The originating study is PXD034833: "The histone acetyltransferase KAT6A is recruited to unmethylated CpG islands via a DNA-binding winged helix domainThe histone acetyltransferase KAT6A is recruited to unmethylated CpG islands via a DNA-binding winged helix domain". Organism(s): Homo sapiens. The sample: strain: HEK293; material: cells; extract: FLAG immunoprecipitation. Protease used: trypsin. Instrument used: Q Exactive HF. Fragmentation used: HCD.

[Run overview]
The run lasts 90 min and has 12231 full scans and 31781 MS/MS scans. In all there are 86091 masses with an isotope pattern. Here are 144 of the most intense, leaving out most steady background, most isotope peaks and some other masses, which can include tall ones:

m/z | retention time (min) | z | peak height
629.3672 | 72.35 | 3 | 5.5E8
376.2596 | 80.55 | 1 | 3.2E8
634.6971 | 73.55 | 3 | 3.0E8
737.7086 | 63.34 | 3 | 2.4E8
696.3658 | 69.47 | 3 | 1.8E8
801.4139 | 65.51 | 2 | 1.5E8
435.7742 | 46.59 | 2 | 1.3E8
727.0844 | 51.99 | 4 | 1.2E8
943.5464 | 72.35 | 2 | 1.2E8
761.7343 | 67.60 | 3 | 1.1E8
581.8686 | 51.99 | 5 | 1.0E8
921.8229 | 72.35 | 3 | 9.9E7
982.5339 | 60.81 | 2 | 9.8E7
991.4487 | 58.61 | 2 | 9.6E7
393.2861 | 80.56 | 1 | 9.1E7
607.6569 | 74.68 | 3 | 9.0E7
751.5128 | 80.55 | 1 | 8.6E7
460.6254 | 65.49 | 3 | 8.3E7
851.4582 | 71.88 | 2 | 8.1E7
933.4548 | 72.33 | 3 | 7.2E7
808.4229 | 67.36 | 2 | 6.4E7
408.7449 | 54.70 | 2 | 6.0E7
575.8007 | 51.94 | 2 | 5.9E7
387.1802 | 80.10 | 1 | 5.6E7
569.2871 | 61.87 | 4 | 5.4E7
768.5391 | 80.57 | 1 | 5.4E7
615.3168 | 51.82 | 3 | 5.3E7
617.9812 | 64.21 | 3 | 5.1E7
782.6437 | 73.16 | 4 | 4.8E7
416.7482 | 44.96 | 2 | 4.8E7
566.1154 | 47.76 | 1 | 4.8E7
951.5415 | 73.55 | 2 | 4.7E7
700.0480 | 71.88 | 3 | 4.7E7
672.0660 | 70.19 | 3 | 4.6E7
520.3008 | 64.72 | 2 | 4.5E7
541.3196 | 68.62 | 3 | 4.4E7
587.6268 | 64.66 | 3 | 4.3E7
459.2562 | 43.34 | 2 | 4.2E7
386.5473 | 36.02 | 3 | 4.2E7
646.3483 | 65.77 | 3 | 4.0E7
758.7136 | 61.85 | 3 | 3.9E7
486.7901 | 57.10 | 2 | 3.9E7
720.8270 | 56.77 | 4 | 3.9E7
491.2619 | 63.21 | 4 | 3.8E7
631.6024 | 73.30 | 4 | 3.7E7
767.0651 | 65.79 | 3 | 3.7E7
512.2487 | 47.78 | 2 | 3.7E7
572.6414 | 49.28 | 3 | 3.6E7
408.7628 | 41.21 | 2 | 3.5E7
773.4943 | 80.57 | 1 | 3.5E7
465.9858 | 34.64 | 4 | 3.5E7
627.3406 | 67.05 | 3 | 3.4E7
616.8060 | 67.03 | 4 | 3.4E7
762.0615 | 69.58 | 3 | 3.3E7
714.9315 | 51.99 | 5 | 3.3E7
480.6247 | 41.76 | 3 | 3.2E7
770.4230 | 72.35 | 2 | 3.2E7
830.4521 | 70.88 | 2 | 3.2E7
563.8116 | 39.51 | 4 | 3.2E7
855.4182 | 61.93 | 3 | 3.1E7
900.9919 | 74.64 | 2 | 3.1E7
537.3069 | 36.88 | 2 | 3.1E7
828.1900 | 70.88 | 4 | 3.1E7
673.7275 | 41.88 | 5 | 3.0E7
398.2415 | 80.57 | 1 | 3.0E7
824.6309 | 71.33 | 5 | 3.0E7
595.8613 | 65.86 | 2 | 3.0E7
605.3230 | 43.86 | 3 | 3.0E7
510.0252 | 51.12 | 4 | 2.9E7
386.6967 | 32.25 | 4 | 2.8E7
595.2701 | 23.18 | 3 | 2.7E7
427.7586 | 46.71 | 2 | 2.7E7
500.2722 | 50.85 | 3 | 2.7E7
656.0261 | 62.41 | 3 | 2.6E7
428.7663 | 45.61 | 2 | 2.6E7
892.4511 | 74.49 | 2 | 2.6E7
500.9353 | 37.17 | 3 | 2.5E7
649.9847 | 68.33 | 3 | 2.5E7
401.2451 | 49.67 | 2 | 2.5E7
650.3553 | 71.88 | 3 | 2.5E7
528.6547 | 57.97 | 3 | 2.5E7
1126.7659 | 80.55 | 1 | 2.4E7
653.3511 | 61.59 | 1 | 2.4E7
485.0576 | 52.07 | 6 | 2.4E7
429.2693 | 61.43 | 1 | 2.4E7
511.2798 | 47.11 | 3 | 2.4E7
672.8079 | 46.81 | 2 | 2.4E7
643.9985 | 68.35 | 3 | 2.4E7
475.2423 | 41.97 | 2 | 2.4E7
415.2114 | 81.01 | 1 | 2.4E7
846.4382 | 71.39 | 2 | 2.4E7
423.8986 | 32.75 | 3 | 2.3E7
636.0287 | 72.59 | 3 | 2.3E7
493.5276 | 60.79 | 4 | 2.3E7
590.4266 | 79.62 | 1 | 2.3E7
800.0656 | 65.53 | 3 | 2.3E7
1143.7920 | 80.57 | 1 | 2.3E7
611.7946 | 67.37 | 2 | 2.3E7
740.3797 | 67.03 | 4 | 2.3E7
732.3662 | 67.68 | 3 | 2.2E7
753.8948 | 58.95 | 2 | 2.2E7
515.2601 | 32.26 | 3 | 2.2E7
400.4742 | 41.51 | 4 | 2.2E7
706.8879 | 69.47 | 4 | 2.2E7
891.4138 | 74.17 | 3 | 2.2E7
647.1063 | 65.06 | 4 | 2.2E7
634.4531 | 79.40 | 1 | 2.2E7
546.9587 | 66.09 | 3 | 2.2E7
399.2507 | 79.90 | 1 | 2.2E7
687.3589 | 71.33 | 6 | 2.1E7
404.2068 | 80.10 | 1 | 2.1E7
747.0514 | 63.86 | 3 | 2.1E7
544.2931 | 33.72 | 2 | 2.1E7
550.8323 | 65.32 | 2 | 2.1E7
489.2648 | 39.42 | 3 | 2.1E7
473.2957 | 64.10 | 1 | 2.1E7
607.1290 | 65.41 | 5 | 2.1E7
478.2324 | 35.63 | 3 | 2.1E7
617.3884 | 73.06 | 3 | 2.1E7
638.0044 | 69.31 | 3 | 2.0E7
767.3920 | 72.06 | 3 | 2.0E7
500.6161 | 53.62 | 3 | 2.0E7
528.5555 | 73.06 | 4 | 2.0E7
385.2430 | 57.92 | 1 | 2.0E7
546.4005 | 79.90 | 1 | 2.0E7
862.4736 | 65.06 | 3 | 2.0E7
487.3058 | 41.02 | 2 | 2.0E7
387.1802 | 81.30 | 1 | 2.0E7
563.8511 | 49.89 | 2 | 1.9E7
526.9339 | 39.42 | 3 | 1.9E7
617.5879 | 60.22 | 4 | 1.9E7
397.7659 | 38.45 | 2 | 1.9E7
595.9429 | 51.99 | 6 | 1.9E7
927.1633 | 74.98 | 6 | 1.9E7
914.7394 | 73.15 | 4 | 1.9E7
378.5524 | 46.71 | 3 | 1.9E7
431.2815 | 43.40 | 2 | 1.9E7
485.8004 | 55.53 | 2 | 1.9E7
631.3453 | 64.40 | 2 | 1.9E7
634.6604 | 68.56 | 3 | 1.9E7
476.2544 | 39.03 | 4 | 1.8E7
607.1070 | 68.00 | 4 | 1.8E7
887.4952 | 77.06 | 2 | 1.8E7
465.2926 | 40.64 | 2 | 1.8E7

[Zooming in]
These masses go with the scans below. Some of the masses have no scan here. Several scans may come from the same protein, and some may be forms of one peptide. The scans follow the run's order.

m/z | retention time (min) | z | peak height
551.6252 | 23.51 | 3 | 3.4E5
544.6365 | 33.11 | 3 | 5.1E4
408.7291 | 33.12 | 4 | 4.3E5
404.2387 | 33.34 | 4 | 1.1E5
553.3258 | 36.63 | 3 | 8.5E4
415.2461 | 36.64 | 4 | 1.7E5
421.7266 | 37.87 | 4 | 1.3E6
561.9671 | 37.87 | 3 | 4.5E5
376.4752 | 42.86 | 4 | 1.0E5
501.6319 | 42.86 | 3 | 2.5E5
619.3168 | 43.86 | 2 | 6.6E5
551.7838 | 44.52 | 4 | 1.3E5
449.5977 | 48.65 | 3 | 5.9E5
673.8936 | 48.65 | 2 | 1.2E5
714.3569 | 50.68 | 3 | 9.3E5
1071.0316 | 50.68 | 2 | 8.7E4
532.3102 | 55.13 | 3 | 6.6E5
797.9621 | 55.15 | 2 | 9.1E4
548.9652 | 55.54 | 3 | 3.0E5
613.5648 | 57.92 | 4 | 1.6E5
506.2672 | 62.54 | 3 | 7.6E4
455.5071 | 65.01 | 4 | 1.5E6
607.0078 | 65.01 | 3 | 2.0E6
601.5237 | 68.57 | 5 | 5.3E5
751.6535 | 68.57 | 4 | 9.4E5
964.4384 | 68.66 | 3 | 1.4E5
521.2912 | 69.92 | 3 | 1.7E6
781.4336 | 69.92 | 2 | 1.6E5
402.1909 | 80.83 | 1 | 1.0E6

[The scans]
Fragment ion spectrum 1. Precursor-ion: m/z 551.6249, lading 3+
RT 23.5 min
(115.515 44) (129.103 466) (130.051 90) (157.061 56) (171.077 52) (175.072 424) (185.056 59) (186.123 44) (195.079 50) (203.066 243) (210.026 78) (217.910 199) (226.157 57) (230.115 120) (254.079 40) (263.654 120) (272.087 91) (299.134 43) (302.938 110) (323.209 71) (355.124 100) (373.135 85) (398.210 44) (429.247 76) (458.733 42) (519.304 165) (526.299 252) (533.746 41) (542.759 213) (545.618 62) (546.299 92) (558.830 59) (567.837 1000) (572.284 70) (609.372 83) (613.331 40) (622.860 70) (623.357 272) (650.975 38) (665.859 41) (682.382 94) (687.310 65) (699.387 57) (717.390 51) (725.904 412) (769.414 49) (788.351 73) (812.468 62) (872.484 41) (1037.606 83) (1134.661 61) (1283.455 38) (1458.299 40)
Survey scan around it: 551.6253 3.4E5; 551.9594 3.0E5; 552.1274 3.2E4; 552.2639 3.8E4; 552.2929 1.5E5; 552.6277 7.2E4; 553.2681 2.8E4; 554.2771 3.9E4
Possible peptides:
  DSSTQPPKSAKPPAGGK: 99%
From: Zinc finger CCCH domain-containing protein 18 (ZC3H18, Q86VM9)
Peak labels:
(115.515 44)[unassigned] (129.103 466)[y1-H2O] (130.051 90)[unassigned] (157.061 56)[unassigned] (171.077 52)[unassigned] (175.072 424)[a2] (185.056 59)[b2-H2O] (186.123 44)[y2-H2O] (195.079 50)[unassigned] (203.066 243)[b2] (210.026 78)[unassigned] (217.910 199)[unassigned] (226.157 57)[int. PK] (230.115 120)[int. TQ] (254.079 40)[unassigned] (263.654 120)[y6(2+)] (272.087 91)[b3-H2O] (299.134 43)[unassigned] (302.938 110)[unassigned] (323.209 71)[int. PPK] (355.124 100)[unassigned] (373.135 85)[b4-H2O] (398.210 44)[unassigned] (429.247 76)[y5] (458.733 42)[unassigned] (519.304 165)[y11(2+)] (526.299 252)[y6] (533.746 41)[unassigned] (542.759 213)[unassigned] (545.618 62)[parent-H2O(3+)] (546.299 92)[unassigned] (558.830 59)[y12-H2O(2+)] (567.837 1000)[y12(2+)] (572.284 70)[unassigned] (609.372 83)[int. PPKSAK] (613.331 40)[unassigned] (622.860 70)[y13-H2O(2+)] (623.357 272)[y13-NH3(2+)] (650.975 38)[unassigned] (665.859 41)[unassigned] (682.382 94)[y14(2+)] (687.310 65)[unassigned] (699.387 57)[unassigned] (717.390 51)[y15-NH3(2+)] (725.904 412)[y15(2+)] (769.414 49)[y16(2+)] (788.351 73)[unassigned] (812.468 62)[y9] (872.484 41)[unassigned] (1037.606 83)[y11] (1134.661 61)[y12] (1283.455 38)[unassigned] (1458.299 40)[unassigned]

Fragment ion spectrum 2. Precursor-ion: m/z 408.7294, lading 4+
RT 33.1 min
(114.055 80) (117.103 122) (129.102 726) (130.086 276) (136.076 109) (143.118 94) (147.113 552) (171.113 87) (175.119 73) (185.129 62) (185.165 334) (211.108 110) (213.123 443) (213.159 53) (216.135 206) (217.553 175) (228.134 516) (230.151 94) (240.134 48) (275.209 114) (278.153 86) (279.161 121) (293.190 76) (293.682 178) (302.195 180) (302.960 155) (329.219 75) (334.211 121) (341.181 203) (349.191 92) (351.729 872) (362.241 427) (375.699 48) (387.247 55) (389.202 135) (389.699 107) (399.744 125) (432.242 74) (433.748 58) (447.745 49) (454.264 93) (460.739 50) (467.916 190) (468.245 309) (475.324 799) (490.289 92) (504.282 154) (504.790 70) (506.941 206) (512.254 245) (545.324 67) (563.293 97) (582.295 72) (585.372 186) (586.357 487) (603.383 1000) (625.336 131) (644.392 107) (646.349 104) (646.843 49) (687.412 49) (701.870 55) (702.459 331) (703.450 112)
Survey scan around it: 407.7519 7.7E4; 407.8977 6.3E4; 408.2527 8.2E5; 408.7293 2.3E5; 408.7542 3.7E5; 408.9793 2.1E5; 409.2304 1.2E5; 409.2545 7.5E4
Possible peptides:
  LVQKKDTGHIYAMK: 99%
From: Serine/threonine-protein kinase 38-like (STK38L, Q9Y2H1)
Peak labels:
(114.055 80)[unassigned] (117.103 122)[unassigned] (129.102 726)[y1-H2O] (130.086 276)[y1-NH3] (136.076 109)[Y immonium] (143.118 94)[unassigned] (147.113 552)[y1] (171.113 87)[unassigned] (175.119 73)[unassigned] (185.129 62)[unassigned] (185.165 334)[a2] (211.108 110)[unassigned] (213.123 443)[unassigned] (213.159 53)[b2] (216.135 206)[unassigned] (217.553 175)[unassigned] (228.134 516)[unassigned] (230.151 94)[unassigned] (240.134 48)[unassigned] (275.209 114)[unassigned] (278.153 86)[y2] (279.161 121)[unassigned] (293.190 76)[unassigned] (293.682 178)[unassigned] (302.195 180)[unassigned] (302.960 155)[unassigned] (329.219 75)[unassigned] (334.211 121)[unassigned] (341.181 203)[unassigned] (349.191 92)[y3] (351.729 872)[unassigned] (362.241 427)[unassigned] (375.699 48)[unassigned] (387.247 55)[unassigned] (389.202 135)[unassigned] (389.699 107)[unassigned] (399.744 125)[unassigned] (432.242 74)[unassigned] (433.748 58)[unassigned] (447.745 49)[unassigned] (454.264 93)[unassigned] (460.739 50)[y8(2+)] (467.916 190)[unassigned] (468.245 309)[unassigned] (475.324 799)[unassigned] (490.289 92)[unassigned] (504.282 154)[b9(2+)] (504.790 70)[unassigned] (506.941 206)[y13(3+)] (512.254 245)[y4] (545.324 67)[unassigned] (563.293 97)[unassigned] (582.295 72)[y10(2+)] (585.372 186)[unassigned] (586.357 487)[unassigned] (603.383 1000)[unassigned] (625.336 131)[y5] (644.392 107)[unassigned] (646.349 104)[y11(2+)] (646.843 49)[unassigned] (687.412 49)[unassigned] (701.870 55)[y12-NH3(2+)] (702.459 331)[unassigned] (703.450 112)[unassigned]

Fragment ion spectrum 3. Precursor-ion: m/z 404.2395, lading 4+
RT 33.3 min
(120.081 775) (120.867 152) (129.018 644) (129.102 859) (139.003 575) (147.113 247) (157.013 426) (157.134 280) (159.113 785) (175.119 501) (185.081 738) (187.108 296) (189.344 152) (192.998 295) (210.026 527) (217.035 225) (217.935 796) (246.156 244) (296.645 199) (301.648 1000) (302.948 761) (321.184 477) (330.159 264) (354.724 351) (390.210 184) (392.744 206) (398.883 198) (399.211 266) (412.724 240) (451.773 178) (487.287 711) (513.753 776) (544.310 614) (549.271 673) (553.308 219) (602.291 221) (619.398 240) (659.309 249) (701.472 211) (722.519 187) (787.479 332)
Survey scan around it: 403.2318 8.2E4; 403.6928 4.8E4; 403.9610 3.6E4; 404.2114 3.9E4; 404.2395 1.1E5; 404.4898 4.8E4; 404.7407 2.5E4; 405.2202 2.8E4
Possible peptides:
  SVKKPAPPPAPPQATK: 90%
From: Zinc finger CCCH domain-containing protein 18 (ZC3H18, Q86VM9)
Peak labels:
(120.081 775)[unassigned] (120.867 152)[unassigned] (129.018 644)[unassigned] (129.102 859)[y1-H2O] (139.003 575)[unassigned] (147.113 247)[y1] (157.013 426)[unassigned] (157.134 280)[unassigned] (159.113 785)[a2] (175.119 501)[unassigned] (185.081 738)[unassigned] (187.108 296)[b2] (189.344 152)[unassigned] (192.998 295)[unassigned] (210.026 527)[unassigned] (217.035 225)[unassigned] (217.935 796)[unassigned] (246.156 244)[unassigned] (296.645 199)[unassigned] (301.648 1000)[unassigned] (302.948 761)[unassigned] (321.184 477)[y6(2+)] (330.159 264)[unassigned] (354.724 351)[b7(2+)] (390.210 184)[unassigned] (392.744 206)[unassigned] (398.883 198)[unassigned] (399.211 266)[unassigned] (412.724 240)[unassigned] (451.773 178)[b9(2+)] (487.287 711)[b10(2+)] (513.753 776)[unassigned] (544.310 614)[y5] (549.271 673)[unassigned] (553.308 219)[unassigned] (602.291 221)[unassigned] (619.398 240)[unassigned] (659.309 249)[unassigned] (701.472 211)[unassigned] (722.519 187)[unassigned] (787.479 332)[b8-H2O]

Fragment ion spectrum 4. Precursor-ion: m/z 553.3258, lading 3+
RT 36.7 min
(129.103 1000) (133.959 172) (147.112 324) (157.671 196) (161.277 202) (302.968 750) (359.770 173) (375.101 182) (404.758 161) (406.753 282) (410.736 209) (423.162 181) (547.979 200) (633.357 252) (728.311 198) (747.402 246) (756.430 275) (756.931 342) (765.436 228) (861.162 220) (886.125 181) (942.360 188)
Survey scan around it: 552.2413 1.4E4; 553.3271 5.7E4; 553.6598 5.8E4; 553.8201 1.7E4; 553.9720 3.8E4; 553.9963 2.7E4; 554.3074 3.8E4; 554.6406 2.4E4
Possible peptides:
  KQEAKKVVNPLFEK: 90%
From: Large ribosomal subunit protein eL8 (RPL7A, P62424)
Peak labels:
(129.103 1000)[y1-H2O] (133.959 172)[unassigned] (147.112 324)[y1] (157.671 196)[unassigned] (161.277 202)[unassigned] (302.968 750)[unassigned] (359.770 173)[unassigned] (375.101 182)[unassigned] (404.758 161)[unassigned] (406.753 282)[b7(2+)] (410.736 209)[unassigned] (423.162 181)[unassigned] (547.979 200)[unassigned] (633.357 252)[y5] (728.311 198)[unassigned] (747.402 246)[y6] (756.430 275)[b13(2+)] (756.931 342)[b13(2+) isotope] (765.436 228)[y13(2+)] (861.162 220)[unassigned] (886.125 181)[unassigned] (942.360 188)[unassigned]

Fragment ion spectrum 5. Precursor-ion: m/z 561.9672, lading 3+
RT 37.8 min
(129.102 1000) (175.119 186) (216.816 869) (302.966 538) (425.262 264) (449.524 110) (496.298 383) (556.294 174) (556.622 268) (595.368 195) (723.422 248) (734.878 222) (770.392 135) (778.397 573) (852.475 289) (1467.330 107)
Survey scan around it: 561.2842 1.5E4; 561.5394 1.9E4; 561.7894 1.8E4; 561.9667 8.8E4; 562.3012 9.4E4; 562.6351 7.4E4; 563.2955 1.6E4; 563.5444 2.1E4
Possible peptides:
  KSDMLEKEQVAHIR: 99%
From: Serine/threonine-protein kinase 38-like (STK38L, Q9Y2H1)
Peak labels:
(129.102 1000)[unassigned] (175.119 186)[y1] (216.816 869)[unassigned] (302.966 538)[unassigned] (425.262 264)[y3] (449.524 110)[unassigned] (496.298 383)[y4] (556.294 174)[parent-NH3(3+)] (556.622 268)[unassigned] (595.368 195)[y5] (723.422 248)[y6] (734.878 222)[y12(2+)] (770.392 135)[unassigned] (778.397 573)[y13(2+)] (852.475 289)[y7] (1467.330 107)[unassigned]

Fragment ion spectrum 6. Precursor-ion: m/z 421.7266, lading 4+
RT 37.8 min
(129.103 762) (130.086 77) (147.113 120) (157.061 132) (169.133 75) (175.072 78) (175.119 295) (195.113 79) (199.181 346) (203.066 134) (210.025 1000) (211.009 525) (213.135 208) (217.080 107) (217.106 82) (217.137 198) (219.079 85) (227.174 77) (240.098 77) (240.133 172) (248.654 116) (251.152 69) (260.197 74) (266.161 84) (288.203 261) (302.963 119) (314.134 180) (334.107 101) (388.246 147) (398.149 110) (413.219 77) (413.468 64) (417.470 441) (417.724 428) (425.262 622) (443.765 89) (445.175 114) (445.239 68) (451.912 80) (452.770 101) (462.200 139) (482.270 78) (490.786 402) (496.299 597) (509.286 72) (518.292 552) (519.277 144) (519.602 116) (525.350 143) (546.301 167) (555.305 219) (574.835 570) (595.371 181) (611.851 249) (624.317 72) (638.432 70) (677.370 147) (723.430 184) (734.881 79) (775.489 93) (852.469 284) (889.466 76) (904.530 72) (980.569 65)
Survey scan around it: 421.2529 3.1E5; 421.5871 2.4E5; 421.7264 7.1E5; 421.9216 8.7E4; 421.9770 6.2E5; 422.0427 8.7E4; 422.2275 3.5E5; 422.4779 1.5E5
The same neutral mass as scan 5, at another charge and at about the same time. The peaks in common include scan 5's y1, y3, y4, y5, y6, y7 and y12(2+).
Possible peptides:
  KSDMLEKEQVAHIR: 99%
From: Serine/threonine-protein kinase 38-like (STK38L, Q9Y2H1)
Peak labels:
(129.103 762)[unassigned] (130.086 77)[unassigned] (147.113 120)[unassigned] (157.061 132)[unassigned] (169.133 75)[unassigned] (175.072 78)[int. SD-CO] (175.119 295)[y1] (195.113 79)[unassigned] (199.181 346)[unassigned] (203.066 134)[int. SD] (210.025 1000)[unassigned] (211.009 525)[unassigned] (213.135 208)[y3(2+)] (217.080 107)[unassigned] (217.106 82)[unassigned] (217.137 198)[unassigned] (219.079 85)[unassigned] (227.174 77)[unassigned] (240.098 77)[unassigned] (240.133 172)[unassigned] (248.654 116)[y4(2+)] (251.152 69)[int. HI] (260.197 74)[unassigned] (266.161 84)[unassigned] (288.203 261)[y2] (302.963 119)[unassigned] (314.134 180)[b3-NH3] (334.107 101)[int. SDM] (388.246 147)[unassigned] (398.149 110)[unassigned] (413.219 77)[unassigned] (413.468 64)[unassigned] (417.470 441)[parent-NH3(4+)] (417.724 428)[parent-NH3(4+) isotope] (425.262 622)[y3] (443.765 89)[unassigned] (445.175 114)[b4-NH3] (445.239 68)[unassigned] (451.912 80)[y11(3+)] (452.770 101)[unassigned] (462.200 139)[b4] (482.270 78)[y8-NH3(2+)] (490.786 402)[y8(2+)] (496.299 597)[y4] (509.286 72)[unassigned] (518.292 552)[unassigned] (519.277 144)[unassigned] (519.602 116)[unassigned] (525.350 143)[unassigned] (546.301 167)[y9-H2O(2+)] (555.305 219)[y9(2+)] (574.835 570)[unassigned] (595.371 181)[y5] (611.851 249)[y10(2+)] (624.317 72)[unassigned] (638.432 70)[unassigned] (677.370 147)[y11(2+)] (723.430 184)[y6] (734.881 79)[y12(2+)] (775.489 93)[unassigned] (852.469 284)[y7] (889.466 76)[unassigned] (904.530 72)[unassigned] (980.569 65)[y8]

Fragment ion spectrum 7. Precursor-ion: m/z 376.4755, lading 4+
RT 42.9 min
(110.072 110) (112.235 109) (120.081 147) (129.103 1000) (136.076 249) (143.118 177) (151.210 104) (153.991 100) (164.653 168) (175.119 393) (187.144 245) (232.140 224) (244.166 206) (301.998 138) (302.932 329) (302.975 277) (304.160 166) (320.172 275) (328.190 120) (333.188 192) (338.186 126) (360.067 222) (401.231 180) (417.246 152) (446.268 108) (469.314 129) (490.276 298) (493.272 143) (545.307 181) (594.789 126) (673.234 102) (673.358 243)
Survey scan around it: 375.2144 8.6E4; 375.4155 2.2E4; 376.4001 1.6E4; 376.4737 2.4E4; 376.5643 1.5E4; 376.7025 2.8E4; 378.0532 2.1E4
Possible peptides:
  RYIGIVKQAGLER: 99%
From: Heterogeneous nuclear ribonucleoprotein F (HNRNPF, P52597)
Peak labels:
(110.072 110)[unassigned] (112.235 109)[unassigned] (120.081 147)[unassigned] (129.103 1000)[unassigned] (136.076 249)[Y immonium] (143.118 177)[unassigned] (151.210 104)[unassigned] (153.991 100)[unassigned] (164.653 168)[unassigned] (175.119 393)[y1] (187.144 245)[unassigned] (232.140 224)[unassigned] (244.166 206)[unassigned] (301.998 138)[unassigned] (302.932 329)[unassigned] (302.975 277)[unassigned] (304.160 166)[y2] (320.172 275)[b2] (328.190 120)[unassigned] (333.188 192)[unassigned] (338.186 126)[unassigned] (360.067 222)[unassigned] (401.231 180)[y7(2+)] (417.246 152)[y3] (446.268 108)[unassigned] (469.314 129)[int. IVKQ] (490.276 298)[b4] (493.272 143)[unassigned] (545.307 181)[y5] (594.789 126)[unassigned] (673.234 102)[unassigned] (673.358 243)[y6]

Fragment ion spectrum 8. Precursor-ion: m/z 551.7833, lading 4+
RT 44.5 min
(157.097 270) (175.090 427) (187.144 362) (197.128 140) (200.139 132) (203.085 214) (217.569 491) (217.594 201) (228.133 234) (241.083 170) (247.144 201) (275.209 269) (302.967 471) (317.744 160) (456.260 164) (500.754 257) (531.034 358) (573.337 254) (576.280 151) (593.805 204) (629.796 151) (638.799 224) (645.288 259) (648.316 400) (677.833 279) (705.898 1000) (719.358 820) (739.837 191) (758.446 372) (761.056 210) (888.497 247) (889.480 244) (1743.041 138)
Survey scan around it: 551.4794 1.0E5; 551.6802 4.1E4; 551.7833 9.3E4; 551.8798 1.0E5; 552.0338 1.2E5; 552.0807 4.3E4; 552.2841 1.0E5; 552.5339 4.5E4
Possible peptides:
  QKKLEVAMEEEGLADEEKK: 90%
From: Serine/threonine-protein kinase 38-like (STK38L, Q9Y2H1)
Peak labels:
(157.097 270)[unassigned] (175.090 427)[unassigned] (187.144 362)[unassigned] (197.128 140)[unassigned] (200.139 132)[unassigned] (203.085 214)[unassigned] (217.569 491)[unassigned] (217.594 201)[unassigned] (228.133 234)[unassigned] (241.083 170)[unassigned] (247.144 201)[unassigned] (275.209 269)[y2] (302.967 471)[unassigned] (317.744 160)[unassigned] (456.260 164)[b8-NH3(2+)] (500.754 257)[y9-H2O(2+)] (531.034 358)[unassigned] (573.337 254)[unassigned] (576.280 151)[unassigned] (593.805 204)[b10(2+)] (629.796 151)[y11-H2O(2+)] (638.799 224)[y11(2+)] (645.288 259)[unassigned] (648.316 400)[y5] (677.833 279)[b12-H2O(2+)] (705.898 1000)[unassigned] (719.358 820)[y6] (739.837 191)[y13(2+)] (758.446 372)[unassigned] (761.056 210)[unassigned] (888.497 247)[unassigned] (889.480 244)[y8] (1743.041 138)[unassigned]

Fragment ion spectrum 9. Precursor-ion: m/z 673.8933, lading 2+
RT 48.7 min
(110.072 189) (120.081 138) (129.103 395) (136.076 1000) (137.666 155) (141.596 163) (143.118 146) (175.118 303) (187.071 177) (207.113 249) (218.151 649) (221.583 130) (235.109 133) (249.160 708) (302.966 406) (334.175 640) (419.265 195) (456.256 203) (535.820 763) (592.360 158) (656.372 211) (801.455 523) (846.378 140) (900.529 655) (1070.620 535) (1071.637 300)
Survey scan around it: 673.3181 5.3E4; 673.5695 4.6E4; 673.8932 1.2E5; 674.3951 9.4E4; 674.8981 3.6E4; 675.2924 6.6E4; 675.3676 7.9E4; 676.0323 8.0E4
Possible peptides:
  YIGIVKQAGLER: 99%
From: Heterogeneous nuclear ribonucleoprotein F (HNRNPF, P52597)
Peak labels:
(110.072 189)[unassigned] (120.081 138)[unassigned] (129.103 395)[unassigned] (136.076 1000)[Y immonium] (137.666 155)[unassigned] (141.596 163)[unassigned] (143.118 146)[unassigned] (175.118 303)[y1] (187.071 177)[unassigned] (207.113 249)[unassigned] (218.151 649)[unassigned] (221.583 130)[unassigned] (235.109 133)[unassigned] (249.160 708)[a2] (302.966 406)[unassigned] (334.175 640)[b3] (419.265 195)[unassigned] (456.256 203)[y4-H2O] (535.820 763)[y10(2+)] (592.360 158)[y11(2+)] (656.372 211)[unassigned] (801.455 523)[y7] (846.378 140)[unassigned] (900.529 655)[y8] (1070.620 535)[y10] (1071.637 300)[unassigned]

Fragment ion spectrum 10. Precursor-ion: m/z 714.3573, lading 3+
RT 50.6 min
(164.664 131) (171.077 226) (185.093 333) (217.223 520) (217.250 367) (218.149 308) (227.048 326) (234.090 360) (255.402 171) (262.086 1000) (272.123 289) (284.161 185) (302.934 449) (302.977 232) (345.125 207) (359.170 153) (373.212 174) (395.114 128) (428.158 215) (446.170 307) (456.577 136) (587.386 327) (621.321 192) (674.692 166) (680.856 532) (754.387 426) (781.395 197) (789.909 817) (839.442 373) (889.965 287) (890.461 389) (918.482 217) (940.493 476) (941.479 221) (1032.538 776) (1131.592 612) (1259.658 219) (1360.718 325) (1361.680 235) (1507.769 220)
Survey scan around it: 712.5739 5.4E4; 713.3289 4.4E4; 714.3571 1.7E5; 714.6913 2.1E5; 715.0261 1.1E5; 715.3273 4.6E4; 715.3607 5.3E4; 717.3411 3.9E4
Possible peptides:
  TC(+57.02)TTVAFTQVNSEDKGALAK: 99%
From: Large ribosomal subunit protein eL8 (RPL7A, P62424)
Peak labels:
(164.664 131)[unassigned] (171.077 226)[unassigned] (185.093 333)[unassigned] (217.223 520)[unassigned] (217.250 367)[unassigned] (218.149 308)[y2] (227.048 326)[unassigned] (234.090 360)[a2] (255.402 171)[unassigned] (262.086 1000)[b2] (272.123 289)[unassigned] (284.161 185)[unassigned] (302.934 449)[unassigned] (302.977 232)[unassigned] (345.125 207)[b3-H2O] (359.170 153)[unassigned] (373.212 174)[unassigned] (395.114 128)[unassigned] (428.158 215)[unassigned] (446.170 307)[b4-H2O] (456.577 136)[unassigned] (587.386 327)[y6] (621.321 192)[y12-H2O(2+)] (674.692 166)[unassigned] (680.856 532)[y13(2+)] (754.387 426)[y14(2+)] (781.395 197)[y15-NH3(2+)] (789.909 817)[y15(2+)] (839.442 373)[y16(2+)] (889.965 287)[y17(2+)] (890.461 389)[y17(2+) isotope] (918.482 217)[y9] (940.493 476)[y18(2+)] (941.479 221)[unassigned] (1032.538 776)[y10] (1131.592 612)[y11] (1259.658 219)[y12] (1360.718 325)[y13] (1361.680 235)[unassigned] (1507.769 220)[y14]

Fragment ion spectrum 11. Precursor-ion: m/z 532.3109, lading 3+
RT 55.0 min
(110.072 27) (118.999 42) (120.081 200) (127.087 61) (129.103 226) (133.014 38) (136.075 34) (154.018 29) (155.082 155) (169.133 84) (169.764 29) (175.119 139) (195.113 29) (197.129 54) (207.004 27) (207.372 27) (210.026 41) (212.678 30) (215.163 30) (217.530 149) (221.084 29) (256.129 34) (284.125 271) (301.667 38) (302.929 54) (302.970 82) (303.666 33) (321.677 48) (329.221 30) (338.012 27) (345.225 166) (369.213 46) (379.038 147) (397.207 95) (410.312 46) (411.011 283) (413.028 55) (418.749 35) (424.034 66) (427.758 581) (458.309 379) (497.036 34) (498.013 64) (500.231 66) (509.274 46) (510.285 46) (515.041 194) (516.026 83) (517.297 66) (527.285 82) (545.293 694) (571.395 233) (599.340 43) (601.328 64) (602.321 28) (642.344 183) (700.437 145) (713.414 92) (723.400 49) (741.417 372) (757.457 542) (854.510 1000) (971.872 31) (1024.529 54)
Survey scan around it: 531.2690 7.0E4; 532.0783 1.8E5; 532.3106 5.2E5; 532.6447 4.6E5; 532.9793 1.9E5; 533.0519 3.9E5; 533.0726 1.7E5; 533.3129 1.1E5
Possible peptides:
  KISSEPVPGEIIAVR: 99%
From: Lethal(3)malignant brain tumor-like protein 2 (L3MBTL2, Q969R5)
Peak labels:
(110.072 27)[unassigned] (118.999 42)[unassigned] (120.081 200)[unassigned] (127.087 61)[int. PG-CO] (129.103 226)[unassigned] (133.014 38)[unassigned] (136.075 34)[unassigned] (154.018 29)[unassigned] (155.082 155)[int. PG] (169.133 84)[int. PV-CO] (169.764 29)[unassigned] (175.119 139)[y1] (195.113 29)[unassigned] (197.129 54)[int. PV] (207.004 27)[unassigned] (207.372 27)[unassigned] (210.026 41)[unassigned] (212.678 30)[unassigned] (215.163 30)[unassigned] (217.530 149)[unassigned] (221.084 29)[unassigned] (256.129 34)[unassigned] (284.125 271)[int. PGE] (301.667 38)[unassigned] (302.929 54)[unassigned] (302.970 82)[unassigned] (303.666 33)[unassigned] (321.677 48)[b6(2+)] (329.221 30)[b3] (338.012 27)[unassigned] (345.225 166)[y3] (369.213 46)[unassigned] (379.038 147)[unassigned] (397.207 95)[int. PGEI] (410.312 46)[unassigned] (411.011 283)[unassigned] (413.028 55)[unassigned] (418.749 35)[y8-H2O(2+)] (424.034 66)[unassigned] (427.758 581)[y8(2+)] (458.309 379)[y4] (497.036 34)[unassigned] (498.013 64)[unassigned] (500.231 66)[unassigned] (509.274 46)[unassigned] (510.285 46)[unassigned] (515.041 194)[unassigned] (516.026 83)[unassigned] (517.297 66)[a5] (527.285 82)[b5-H2O] (545.293 694)[b5] (571.395 233)[y5] (599.340 43)[unassigned] (601.328 64)[unassigned] (602.321 28)[unassigned] (642.344 183)[b6] (700.437 145)[y6] (713.414 92)[unassigned] (723.400 49)[b7-H2O] (741.417 372)[b7] (757.457 542)[y7] (854.510 1000)[y8] (971.872 31)[unassigned] (1024.529 54)[b10]

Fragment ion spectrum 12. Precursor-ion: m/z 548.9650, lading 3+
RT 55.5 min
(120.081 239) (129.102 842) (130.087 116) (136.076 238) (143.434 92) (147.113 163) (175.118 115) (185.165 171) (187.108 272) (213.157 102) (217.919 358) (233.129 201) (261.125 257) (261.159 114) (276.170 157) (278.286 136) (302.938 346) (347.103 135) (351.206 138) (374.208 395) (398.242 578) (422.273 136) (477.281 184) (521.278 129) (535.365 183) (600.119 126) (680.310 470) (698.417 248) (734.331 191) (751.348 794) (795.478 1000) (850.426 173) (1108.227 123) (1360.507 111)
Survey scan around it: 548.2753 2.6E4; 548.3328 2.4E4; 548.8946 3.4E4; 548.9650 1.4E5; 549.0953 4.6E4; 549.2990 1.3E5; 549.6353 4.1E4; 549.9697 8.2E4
Possible peptides:
  KIYC(+57.02)DAVPYLFKK: 99%
From: Lethal(3)malignant brain tumor-like protein 2 (L3MBTL2, Q969R5)
Peak labels:
(120.081 239)[F immonium] (129.102 842)[y1-H2O] (130.087 116)[y1-NH3] (136.076 238)[Y immonium] (143.434 92)[unassigned] (147.113 163)[y1] (175.118 115)[unassigned] (185.165 171)[unassigned] (187.108 272)[unassigned] (213.157 102)[unassigned] (217.919 358)[unassigned] (233.129 201)[int. PY-CO] (261.125 257)[int. PY] (261.159 114)[int. LF] (276.170 157)[int. FK] (278.286 136)[unassigned] (302.938 346)[unassigned] (347.103 135)[int. C(+57.02)DA] (351.206 138)[unassigned] (374.208 395)[int. PYL] (398.242 578)[y6(2+)] (422.273 136)[y3] (477.281 184)[unassigned] (521.278 129)[int. PYLF] (535.365 183)[y4] (600.119 126)[unassigned] (680.310 470)[b5] (698.417 248)[y5] (734.331 191)[b6-NH3] (751.348 794)[b6] (795.478 1000)[y6] (850.426 173)[b7] (1108.227 123)[unassigned] (1360.507 111)[unassigned]

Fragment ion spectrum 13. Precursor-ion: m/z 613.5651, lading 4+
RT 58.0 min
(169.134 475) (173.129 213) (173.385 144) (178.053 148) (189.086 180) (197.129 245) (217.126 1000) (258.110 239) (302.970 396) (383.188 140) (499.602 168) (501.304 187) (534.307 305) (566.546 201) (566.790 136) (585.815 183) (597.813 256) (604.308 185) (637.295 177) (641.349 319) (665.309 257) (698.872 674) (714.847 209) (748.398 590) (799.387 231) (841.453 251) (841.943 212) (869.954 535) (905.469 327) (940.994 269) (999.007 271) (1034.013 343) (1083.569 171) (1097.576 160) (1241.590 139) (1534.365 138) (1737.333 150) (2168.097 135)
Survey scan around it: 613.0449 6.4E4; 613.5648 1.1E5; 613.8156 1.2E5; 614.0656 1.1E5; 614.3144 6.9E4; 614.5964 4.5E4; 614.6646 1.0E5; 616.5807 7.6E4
Possible peptides:
  TSPVADAAGWVDVDKETLQHRR: 99%
From: Sulfide:quinone oxidoreductase, mitochondrial (SQOR, Q9Y6N5)
Peak labels:
(169.134 475)[unassigned] (173.129 213)[unassigned] (173.385 144)[unassigned] (178.053 148)[unassigned] (189.086 180)[b2] (197.129 245)[unassigned] (217.126 1000)[unassigned] (258.110 239)[int. ADA] (302.970 396)[unassigned] (383.188 140)[unassigned] (499.602 168)[unassigned] (501.304 187)[unassigned] (534.307 305)[y8(2+)] (566.546 201)[y20(4+)] (566.790 136)[unassigned] (585.815 183)[unassigned] (597.813 256)[unassigned] (604.308 185)[unassigned] (637.295 177)[unassigned] (641.349 319)[y10(2+)] (665.309 257)[unassigned] (698.872 674)[y11(2+)] (714.847 209)[unassigned] (748.398 590)[y12(2+)] (799.387 231)[unassigned] (841.453 251)[y13(2+)] (841.943 212)[unassigned] (869.954 535)[y14(2+)] (905.469 327)[y15(2+)] (940.994 269)[y16(2+)] (999.007 271)[unassigned] (1034.013 343)[y18(2+)] (1083.569 171)[y19(2+)] (1097.576 160)[unassigned] (1241.590 139)[unassigned] (1534.365 138)[unassigned] (1737.333 150)[unassigned] (2168.097 135)[unassigned]

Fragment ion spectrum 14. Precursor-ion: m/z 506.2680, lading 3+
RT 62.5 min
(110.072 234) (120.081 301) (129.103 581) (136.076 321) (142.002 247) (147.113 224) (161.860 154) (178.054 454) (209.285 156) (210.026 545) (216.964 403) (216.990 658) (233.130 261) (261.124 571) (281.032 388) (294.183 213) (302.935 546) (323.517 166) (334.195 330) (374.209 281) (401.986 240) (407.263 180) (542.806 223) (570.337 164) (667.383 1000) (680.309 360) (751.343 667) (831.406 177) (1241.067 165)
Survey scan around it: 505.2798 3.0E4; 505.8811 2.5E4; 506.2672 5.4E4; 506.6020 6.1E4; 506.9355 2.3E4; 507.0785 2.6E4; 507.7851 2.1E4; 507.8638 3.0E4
Compared with scan 12, the neutral mass is about 128.09 Da lighter. Shared peaks include that scan's b5, b6 and y1. Shifted by that mass, divided by the ion's charge: that scan's y3 to 294.183 (y2 here), y4 to 407.263 (y3 here), y5 to 570.337 (y4 here), y6 to 667.383 (y5 here), y6(2+) to 334.195 (y5(2+) here).
Possible peptides:
  KIYC(+57.02)DAVPYLFK: 99%
From: Lethal(3)malignant brain tumor-like protein 2 (L3MBTL2, Q969R5)
Peak labels:
(110.072 234)[unassigned] (120.081 301)[F immonium] (129.103 581)[y1-H2O] (136.076 321)[Y immonium] (142.002 247)[unassigned] (147.113 224)[y1] (161.860 154)[unassigned] (178.054 454)[unassigned] (209.285 156)[unassigned] (210.026 545)[unassigned] (216.964 403)[unassigned] (216.990 658)[unassigned] (233.130 261)[unassigned] (261.124 571)[unassigned] (281.032 388)[unassigned] (294.183 213)[y2] (302.935 546)[unassigned] (323.517 166)[unassigned] (334.195 330)[y5(2+)] (374.209 281)[int. PYL] (401.986 240)[unassigned] (407.263 180)[y3] (542.806 223)[unassigned] (570.337 164)[y4] (667.383 1000)[y5] (680.309 360)[b5] (751.343 667)[b6] (831.406 177)[unassigned] (1241.067 165)[unassigned]

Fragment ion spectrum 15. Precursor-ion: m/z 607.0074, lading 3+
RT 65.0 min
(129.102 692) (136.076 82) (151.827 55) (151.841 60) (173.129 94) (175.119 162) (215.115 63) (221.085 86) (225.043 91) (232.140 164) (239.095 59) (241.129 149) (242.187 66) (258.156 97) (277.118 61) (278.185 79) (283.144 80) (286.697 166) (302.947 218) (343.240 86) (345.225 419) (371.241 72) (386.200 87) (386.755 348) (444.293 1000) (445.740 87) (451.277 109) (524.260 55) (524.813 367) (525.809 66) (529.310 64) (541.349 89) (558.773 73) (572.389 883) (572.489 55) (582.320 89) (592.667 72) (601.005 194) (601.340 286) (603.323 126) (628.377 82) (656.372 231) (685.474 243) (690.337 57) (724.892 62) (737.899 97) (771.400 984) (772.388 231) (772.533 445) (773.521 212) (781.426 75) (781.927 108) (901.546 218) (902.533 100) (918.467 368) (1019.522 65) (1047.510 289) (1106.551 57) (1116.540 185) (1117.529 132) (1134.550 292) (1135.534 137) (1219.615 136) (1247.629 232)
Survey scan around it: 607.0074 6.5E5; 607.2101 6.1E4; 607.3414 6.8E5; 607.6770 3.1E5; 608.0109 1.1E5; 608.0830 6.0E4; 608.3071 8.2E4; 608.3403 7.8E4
Possible peptides:
  TRLGLDDFESLKVIGR: 99%
From: Serine/threonine-protein kinase 38-like (STK38L, Q9Y2H1)
Peak labels:
(129.102 692)[unassigned] (136.076 82)[unassigned] (151.827 55)[unassigned] (151.841 60)[unassigned] (173.129 94)[unassigned] (175.119 162)[y1] (215.115 63)[y2-NH3] (221.085 86)[unassigned] (225.043 91)[unassigned] (232.140 164)[y2] (239.095 59)[unassigned] (241.129 149)[b2-NH3] (242.187 66)[int. LK] (258.156 97)[b2] (277.118 61)[int. FE] (278.185 79)[y5-NH3(2+)] (283.144 80)[unassigned] (286.697 166)[y5(2+)] (302.947 218)[unassigned] (343.240 86)[y6(2+)] (345.225 419)[y3] (371.241 72)[b3] (386.200 87)[b7(2+)] (386.755 348)[y7(2+)] (444.293 1000)[y4] (445.740 87)[unassigned] (451.277 109)[y8(2+)] (524.260 55)[b9(2+)] (524.813 367)[y9(2+)] (525.809 66)[unassigned] (529.310 64)[unassigned] (541.349 89)[b5] (558.773 73)[b10-H2O(2+)] (572.389 883)[y5] (572.489 55)[unassigned] (582.320 89)[y10(2+)] (592.667 72)[unassigned] (601.005 194)[parent-H2O(3+)] (601.340 286)[parent-H2O(3+) isotope] (603.323 126)[unassigned] (628.377 82)[a6] (656.372 231)[b6] (685.474 243)[y6] (690.337 57)[unassigned] (724.892 62)[y13(2+)] (737.899 97)[b13(2+)] (771.400 984)[b7] (772.388 231)[unassigned] (772.533 445)[unassigned] (773.521 212)[unassigned] (781.426 75)[y14(2+)] (781.927 108)[y14(2+) isotope] (901.546 218)[y8] (902.533 100)[unassigned] (918.467 368)[b8] (1019.522 65)[a9] (1047.510 289)[b9] (1106.551 57)[a10] (1116.540 185)[b10-H2O] (1117.529 132)[unassigned] (1134.550 292)[b10] (1135.534 137)[unassigned] (1219.615 136)[unassigned] (1247.629 232)[b11]

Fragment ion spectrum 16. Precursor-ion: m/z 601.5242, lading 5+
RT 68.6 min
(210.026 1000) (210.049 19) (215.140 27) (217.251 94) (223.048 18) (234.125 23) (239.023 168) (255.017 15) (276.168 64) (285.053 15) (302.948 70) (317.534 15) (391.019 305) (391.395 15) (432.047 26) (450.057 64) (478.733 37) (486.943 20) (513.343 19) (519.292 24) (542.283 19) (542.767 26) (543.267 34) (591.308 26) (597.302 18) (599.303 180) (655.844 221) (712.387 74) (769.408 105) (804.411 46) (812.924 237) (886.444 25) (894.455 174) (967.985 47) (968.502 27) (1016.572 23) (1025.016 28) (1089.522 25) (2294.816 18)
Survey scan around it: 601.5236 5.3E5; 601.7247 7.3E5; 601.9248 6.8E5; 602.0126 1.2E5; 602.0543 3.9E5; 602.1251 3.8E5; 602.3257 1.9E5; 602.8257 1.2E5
Possible peptides:
  VTVAKLTLENFYSNLILQHEERETR: 99%
From: Serine/threonine-protein kinase 38-like (STK38L, Q9Y2H1)
Peak labels:
(210.026 1000)[unassigned] (210.049 19)[unassigned] (215.140 27)[unassigned] (217.251 94)[unassigned] (223.048 18)[unassigned] (234.125 23)[unassigned] (239.023 168)[unassigned] (255.017 15)[unassigned] (276.168 64)[y2] (285.053 15)[unassigned] (302.948 70)[unassigned] (317.534 15)[unassigned] (391.019 305)[unassigned] (391.395 15)[unassigned] (432.047 26)[unassigned] (450.057 64)[unassigned] (478.733 37)[y7(2+)] (486.943 20)[unassigned] (513.343 19)[unassigned] (519.292 24)[unassigned] (542.283 19)[y13(3+)] (542.767 26)[y8(2+)] (543.267 34)[y8(2+) isotope] (591.308 26)[unassigned] (597.302 18)[unassigned] (599.303 180)[y9(2+)] (655.844 221)[y10(2+)] (712.387 74)[y11(2+)] (769.408 105)[y12(2+)] (804.411 46)[y13-NH3(2+)] (812.924 237)[y13(2+)] (886.444 25)[unassigned] (894.455 174)[y14(2+)] (967.985 47)[y15(2+)] (968.502 27)[unassigned] (1016.572 23)[unassigned] (1025.016 28)[y16(2+)] (1089.522 25)[y17(2+)] (2294.816 18)[unassigned]

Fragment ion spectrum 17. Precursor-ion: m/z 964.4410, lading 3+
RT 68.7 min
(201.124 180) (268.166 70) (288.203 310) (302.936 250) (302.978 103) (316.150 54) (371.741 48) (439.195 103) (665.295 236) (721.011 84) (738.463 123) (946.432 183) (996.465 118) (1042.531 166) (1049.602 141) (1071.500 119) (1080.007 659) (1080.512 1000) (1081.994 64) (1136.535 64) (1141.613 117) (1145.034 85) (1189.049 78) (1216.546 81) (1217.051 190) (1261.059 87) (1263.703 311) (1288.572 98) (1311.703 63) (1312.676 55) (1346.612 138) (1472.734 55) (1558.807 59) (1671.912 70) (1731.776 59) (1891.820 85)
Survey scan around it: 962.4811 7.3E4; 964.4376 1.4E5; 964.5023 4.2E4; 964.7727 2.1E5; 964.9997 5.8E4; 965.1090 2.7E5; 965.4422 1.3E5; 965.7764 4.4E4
Possible peptides:
  SLDGSGSEPAVC(+57.02)EMC(+57.02)GIVGTREAFFSK: 90%
From: Lethal(3)malignant brain tumor-like protein 2 (L3MBTL2, Q969R5)
Peak labels:
(201.124 180)[b2] (268.166 70)[int. PAV] (288.203 310)[unassigned] (302.936 250)[unassigned] (302.978 103)[unassigned] (316.150 54)[b3] (371.741 48)[unassigned] (439.195 103)[unassigned] (665.295 236)[unassigned] (721.011 84)[unassigned] (738.463 123)[unassigned] (946.432 183)[y16(2+)] (996.465 118)[unassigned] (1042.531 166)[y9] (1049.602 141)[unassigned] (1071.500 119)[y19-NH3(2+)] (1080.007 659)[y19(2+)] (1080.512 1000)[y19(2+) isotope] (1081.994 64)[unassigned] (1136.535 64)[unassigned] (1141.613 117)[y10] (1145.034 85)[unassigned] (1189.049 78)[unassigned] (1216.546 81)[y22(2+)] (1217.051 190)[y22(2+) isotope] (1261.059 87)[unassigned] (1263.703 311)[unassigned] (1288.572 98)[y24(2+)] (1311.703 63)[y12] (1312.676 55)[unassigned] (1346.612 138)[unassigned] (1472.734 55)[unassigned] (1558.807 59)[unassigned] (1671.912 70)[unassigned] (1731.776 59)[unassigned] (1891.820 85)[y16]

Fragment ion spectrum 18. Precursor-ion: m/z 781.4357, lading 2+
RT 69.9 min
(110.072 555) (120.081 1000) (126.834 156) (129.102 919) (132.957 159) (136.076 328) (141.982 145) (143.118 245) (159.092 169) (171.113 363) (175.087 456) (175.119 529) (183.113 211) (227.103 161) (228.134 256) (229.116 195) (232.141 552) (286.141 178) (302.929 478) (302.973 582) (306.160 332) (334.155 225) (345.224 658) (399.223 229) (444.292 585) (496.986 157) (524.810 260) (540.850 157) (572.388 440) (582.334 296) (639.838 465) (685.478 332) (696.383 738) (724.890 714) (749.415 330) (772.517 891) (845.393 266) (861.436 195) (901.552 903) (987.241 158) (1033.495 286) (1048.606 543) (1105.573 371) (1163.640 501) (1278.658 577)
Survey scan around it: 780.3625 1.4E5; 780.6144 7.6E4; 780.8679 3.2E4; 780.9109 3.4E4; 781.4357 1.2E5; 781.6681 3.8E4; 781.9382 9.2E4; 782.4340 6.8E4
Relative to scan 15, this peptide measures about 257.14 Da lighter. Shared peaks include scan 15's y2, y3, y4, y5, y6, y8, y9(2+) and y13(2+). Shifted by that mass: that scan's b6 to 399.223 (b4 here).
Possible peptides:
  LGLDDFESLKVIGR: 99%
From: Serine/threonine-protein kinase 38-like (STK38L, Q9Y2H1)
Peak labels:
(110.072 555)[unassigned] (120.081 1000)[F immonium] (126.834 156)[unassigned] (129.102 919)[unassigned] (132.957 159)[unassigned] (136.076 328)[unassigned] (141.982 145)[unassigned] (143.118 245)[a2] (159.092 169)[unassigned] (171.113 363)[b2] (175.087 456)[unassigned] (175.119 529)[y1] (183.113 211)[unassigned] (227.103 161)[unassigned] (228.134 256)[unassigned] (229.116 195)[int. LD] (232.141 552)[y2] (286.141 178)[int. GLD] (302.929 478)[unassigned] (302.973 582)[unassigned] (306.160 332)[unassigned] (334.155 225)[unassigned] (345.224 658)[y3] (399.223 229)[b4] (444.292 585)[y4] (496.986 157)[unassigned] (524.810 260)[y9(2+)] (540.850 157)[unassigned] (572.388 440)[y5] (582.334 296)[unassigned] (639.838 465)[y11(2+)] (685.478 332)[y6] (696.383 738)[y12(2+)] (724.890 714)[y13(2+)] (749.415 330)[unassigned] (772.517 891)[unassigned] (845.393 266)[unassigned] (861.436 195)[unassigned] (901.552 903)[y8] (987.241 158)[unassigned] (1033.495 286)[unassigned] (1048.606 543)[y9] (1105.573 371)[unassigned] (1163.640 501)[y10] (1278.658 577)[y11]

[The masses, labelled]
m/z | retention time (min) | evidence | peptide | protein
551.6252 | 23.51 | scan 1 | DSSTQPPKSAKPPAGGK | ZC3H18
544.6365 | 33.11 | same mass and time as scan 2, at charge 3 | LVQKKDTGHIYAMK | STK38L
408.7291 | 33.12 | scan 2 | LVQKKDTGHIYAMK | STK38L
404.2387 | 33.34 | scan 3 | SVKKPAPPPAPPQATK | ZC3H18
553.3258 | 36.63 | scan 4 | KQEAKKVVNPLFEK | RPL7A
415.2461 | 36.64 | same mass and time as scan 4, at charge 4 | KQEAKKVVNPLFEK | RPL7A
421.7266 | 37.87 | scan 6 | KSDMLEKEQVAHIR | STK38L
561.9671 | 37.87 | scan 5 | KSDMLEKEQVAHIR | STK38L
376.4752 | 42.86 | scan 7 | RYIGIVKQAGLER | HNRNPF
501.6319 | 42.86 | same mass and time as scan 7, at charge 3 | RYIGIVKQAGLER | HNRNPF
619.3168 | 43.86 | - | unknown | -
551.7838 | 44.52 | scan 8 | QKKLEVAMEEEGLADEEKK | STK38L
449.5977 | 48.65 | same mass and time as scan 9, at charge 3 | YIGIVKQAGLER | HNRNPF
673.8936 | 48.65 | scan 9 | YIGIVKQAGLER | HNRNPF
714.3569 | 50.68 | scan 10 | TC(+57.02)TTVAFTQVNSEDKGALAK | RPL7A
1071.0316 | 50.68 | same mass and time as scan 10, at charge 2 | TC(+57.02)TTVAFTQVNSEDKGALAK | RPL7A
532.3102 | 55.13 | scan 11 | KISSEPVPGEIIAVR | L3MBTL2
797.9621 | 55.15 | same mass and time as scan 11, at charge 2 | KISSEPVPGEIIAVR | L3MBTL2
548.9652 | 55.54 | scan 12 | KIYC(+57.02)DAVPYLFKK | L3MBTL2
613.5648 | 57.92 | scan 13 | TSPVADAAGWVDVDKETLQHRR | SQOR
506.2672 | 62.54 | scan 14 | KIYC(+57.02)DAVPYLFK | L3MBTL2
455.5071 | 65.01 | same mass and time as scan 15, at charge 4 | TRLGLDDFESLKVIGR | STK38L
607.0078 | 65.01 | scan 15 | TRLGLDDFESLKVIGR | STK38L
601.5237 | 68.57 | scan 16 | VTVAKLTLENFYSNLILQHEERETR | STK38L
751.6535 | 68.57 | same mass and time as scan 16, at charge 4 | VTVAKLTLENFYSNLILQHEERETR | STK38L
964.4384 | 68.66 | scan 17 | SLDGSGSEPAVC(+57.02)EMC(+57.02)GIVGTREAFFSK | L3MBTL2
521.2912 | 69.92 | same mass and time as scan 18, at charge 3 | LGLDDFESLKVIGR | STK38L
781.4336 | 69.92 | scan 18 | LGLDDFESLKVIGR | STK38L
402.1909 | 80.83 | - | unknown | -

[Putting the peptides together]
- Scans 1 and 3: 2 peptides of Zinc finger CCCH domain-containing protein 18 (ZC3H18, Q86VM9). These scans cover residues 636-651 and 773-789 of its 953 residues.
- Scans 2, 5, 6, 8, 15, 16 and 18: 6 peptides of Serine/threonine-protein kinase 38-like (STK38L, Q9Y2H1). These scans cover residues 21-64, 83-98, 106-119 and 123-136 of its 464 residues.
- Scans 4 and 10: 2 peptides of Large ribosomal subunit protein eL8 (RPL7A, P62424). These scans cover residues 21-34 and 198-217 of its 266 residues.
- Scans 7 and 9: 2 peptides of Heterogeneous nuclear ribonucleoprotein F (HNRNPF, P52597). These scans cover residues 218-230 of its 415 residues.
- Scans 11, 12, 14 and 17: 4 peptides of Lethal(3)malignant brain tumor-like protein 2 (L3MBTL2, Q969R5). These scans cover residues 79-105, 405-417 and 659-673 of its 705 residues.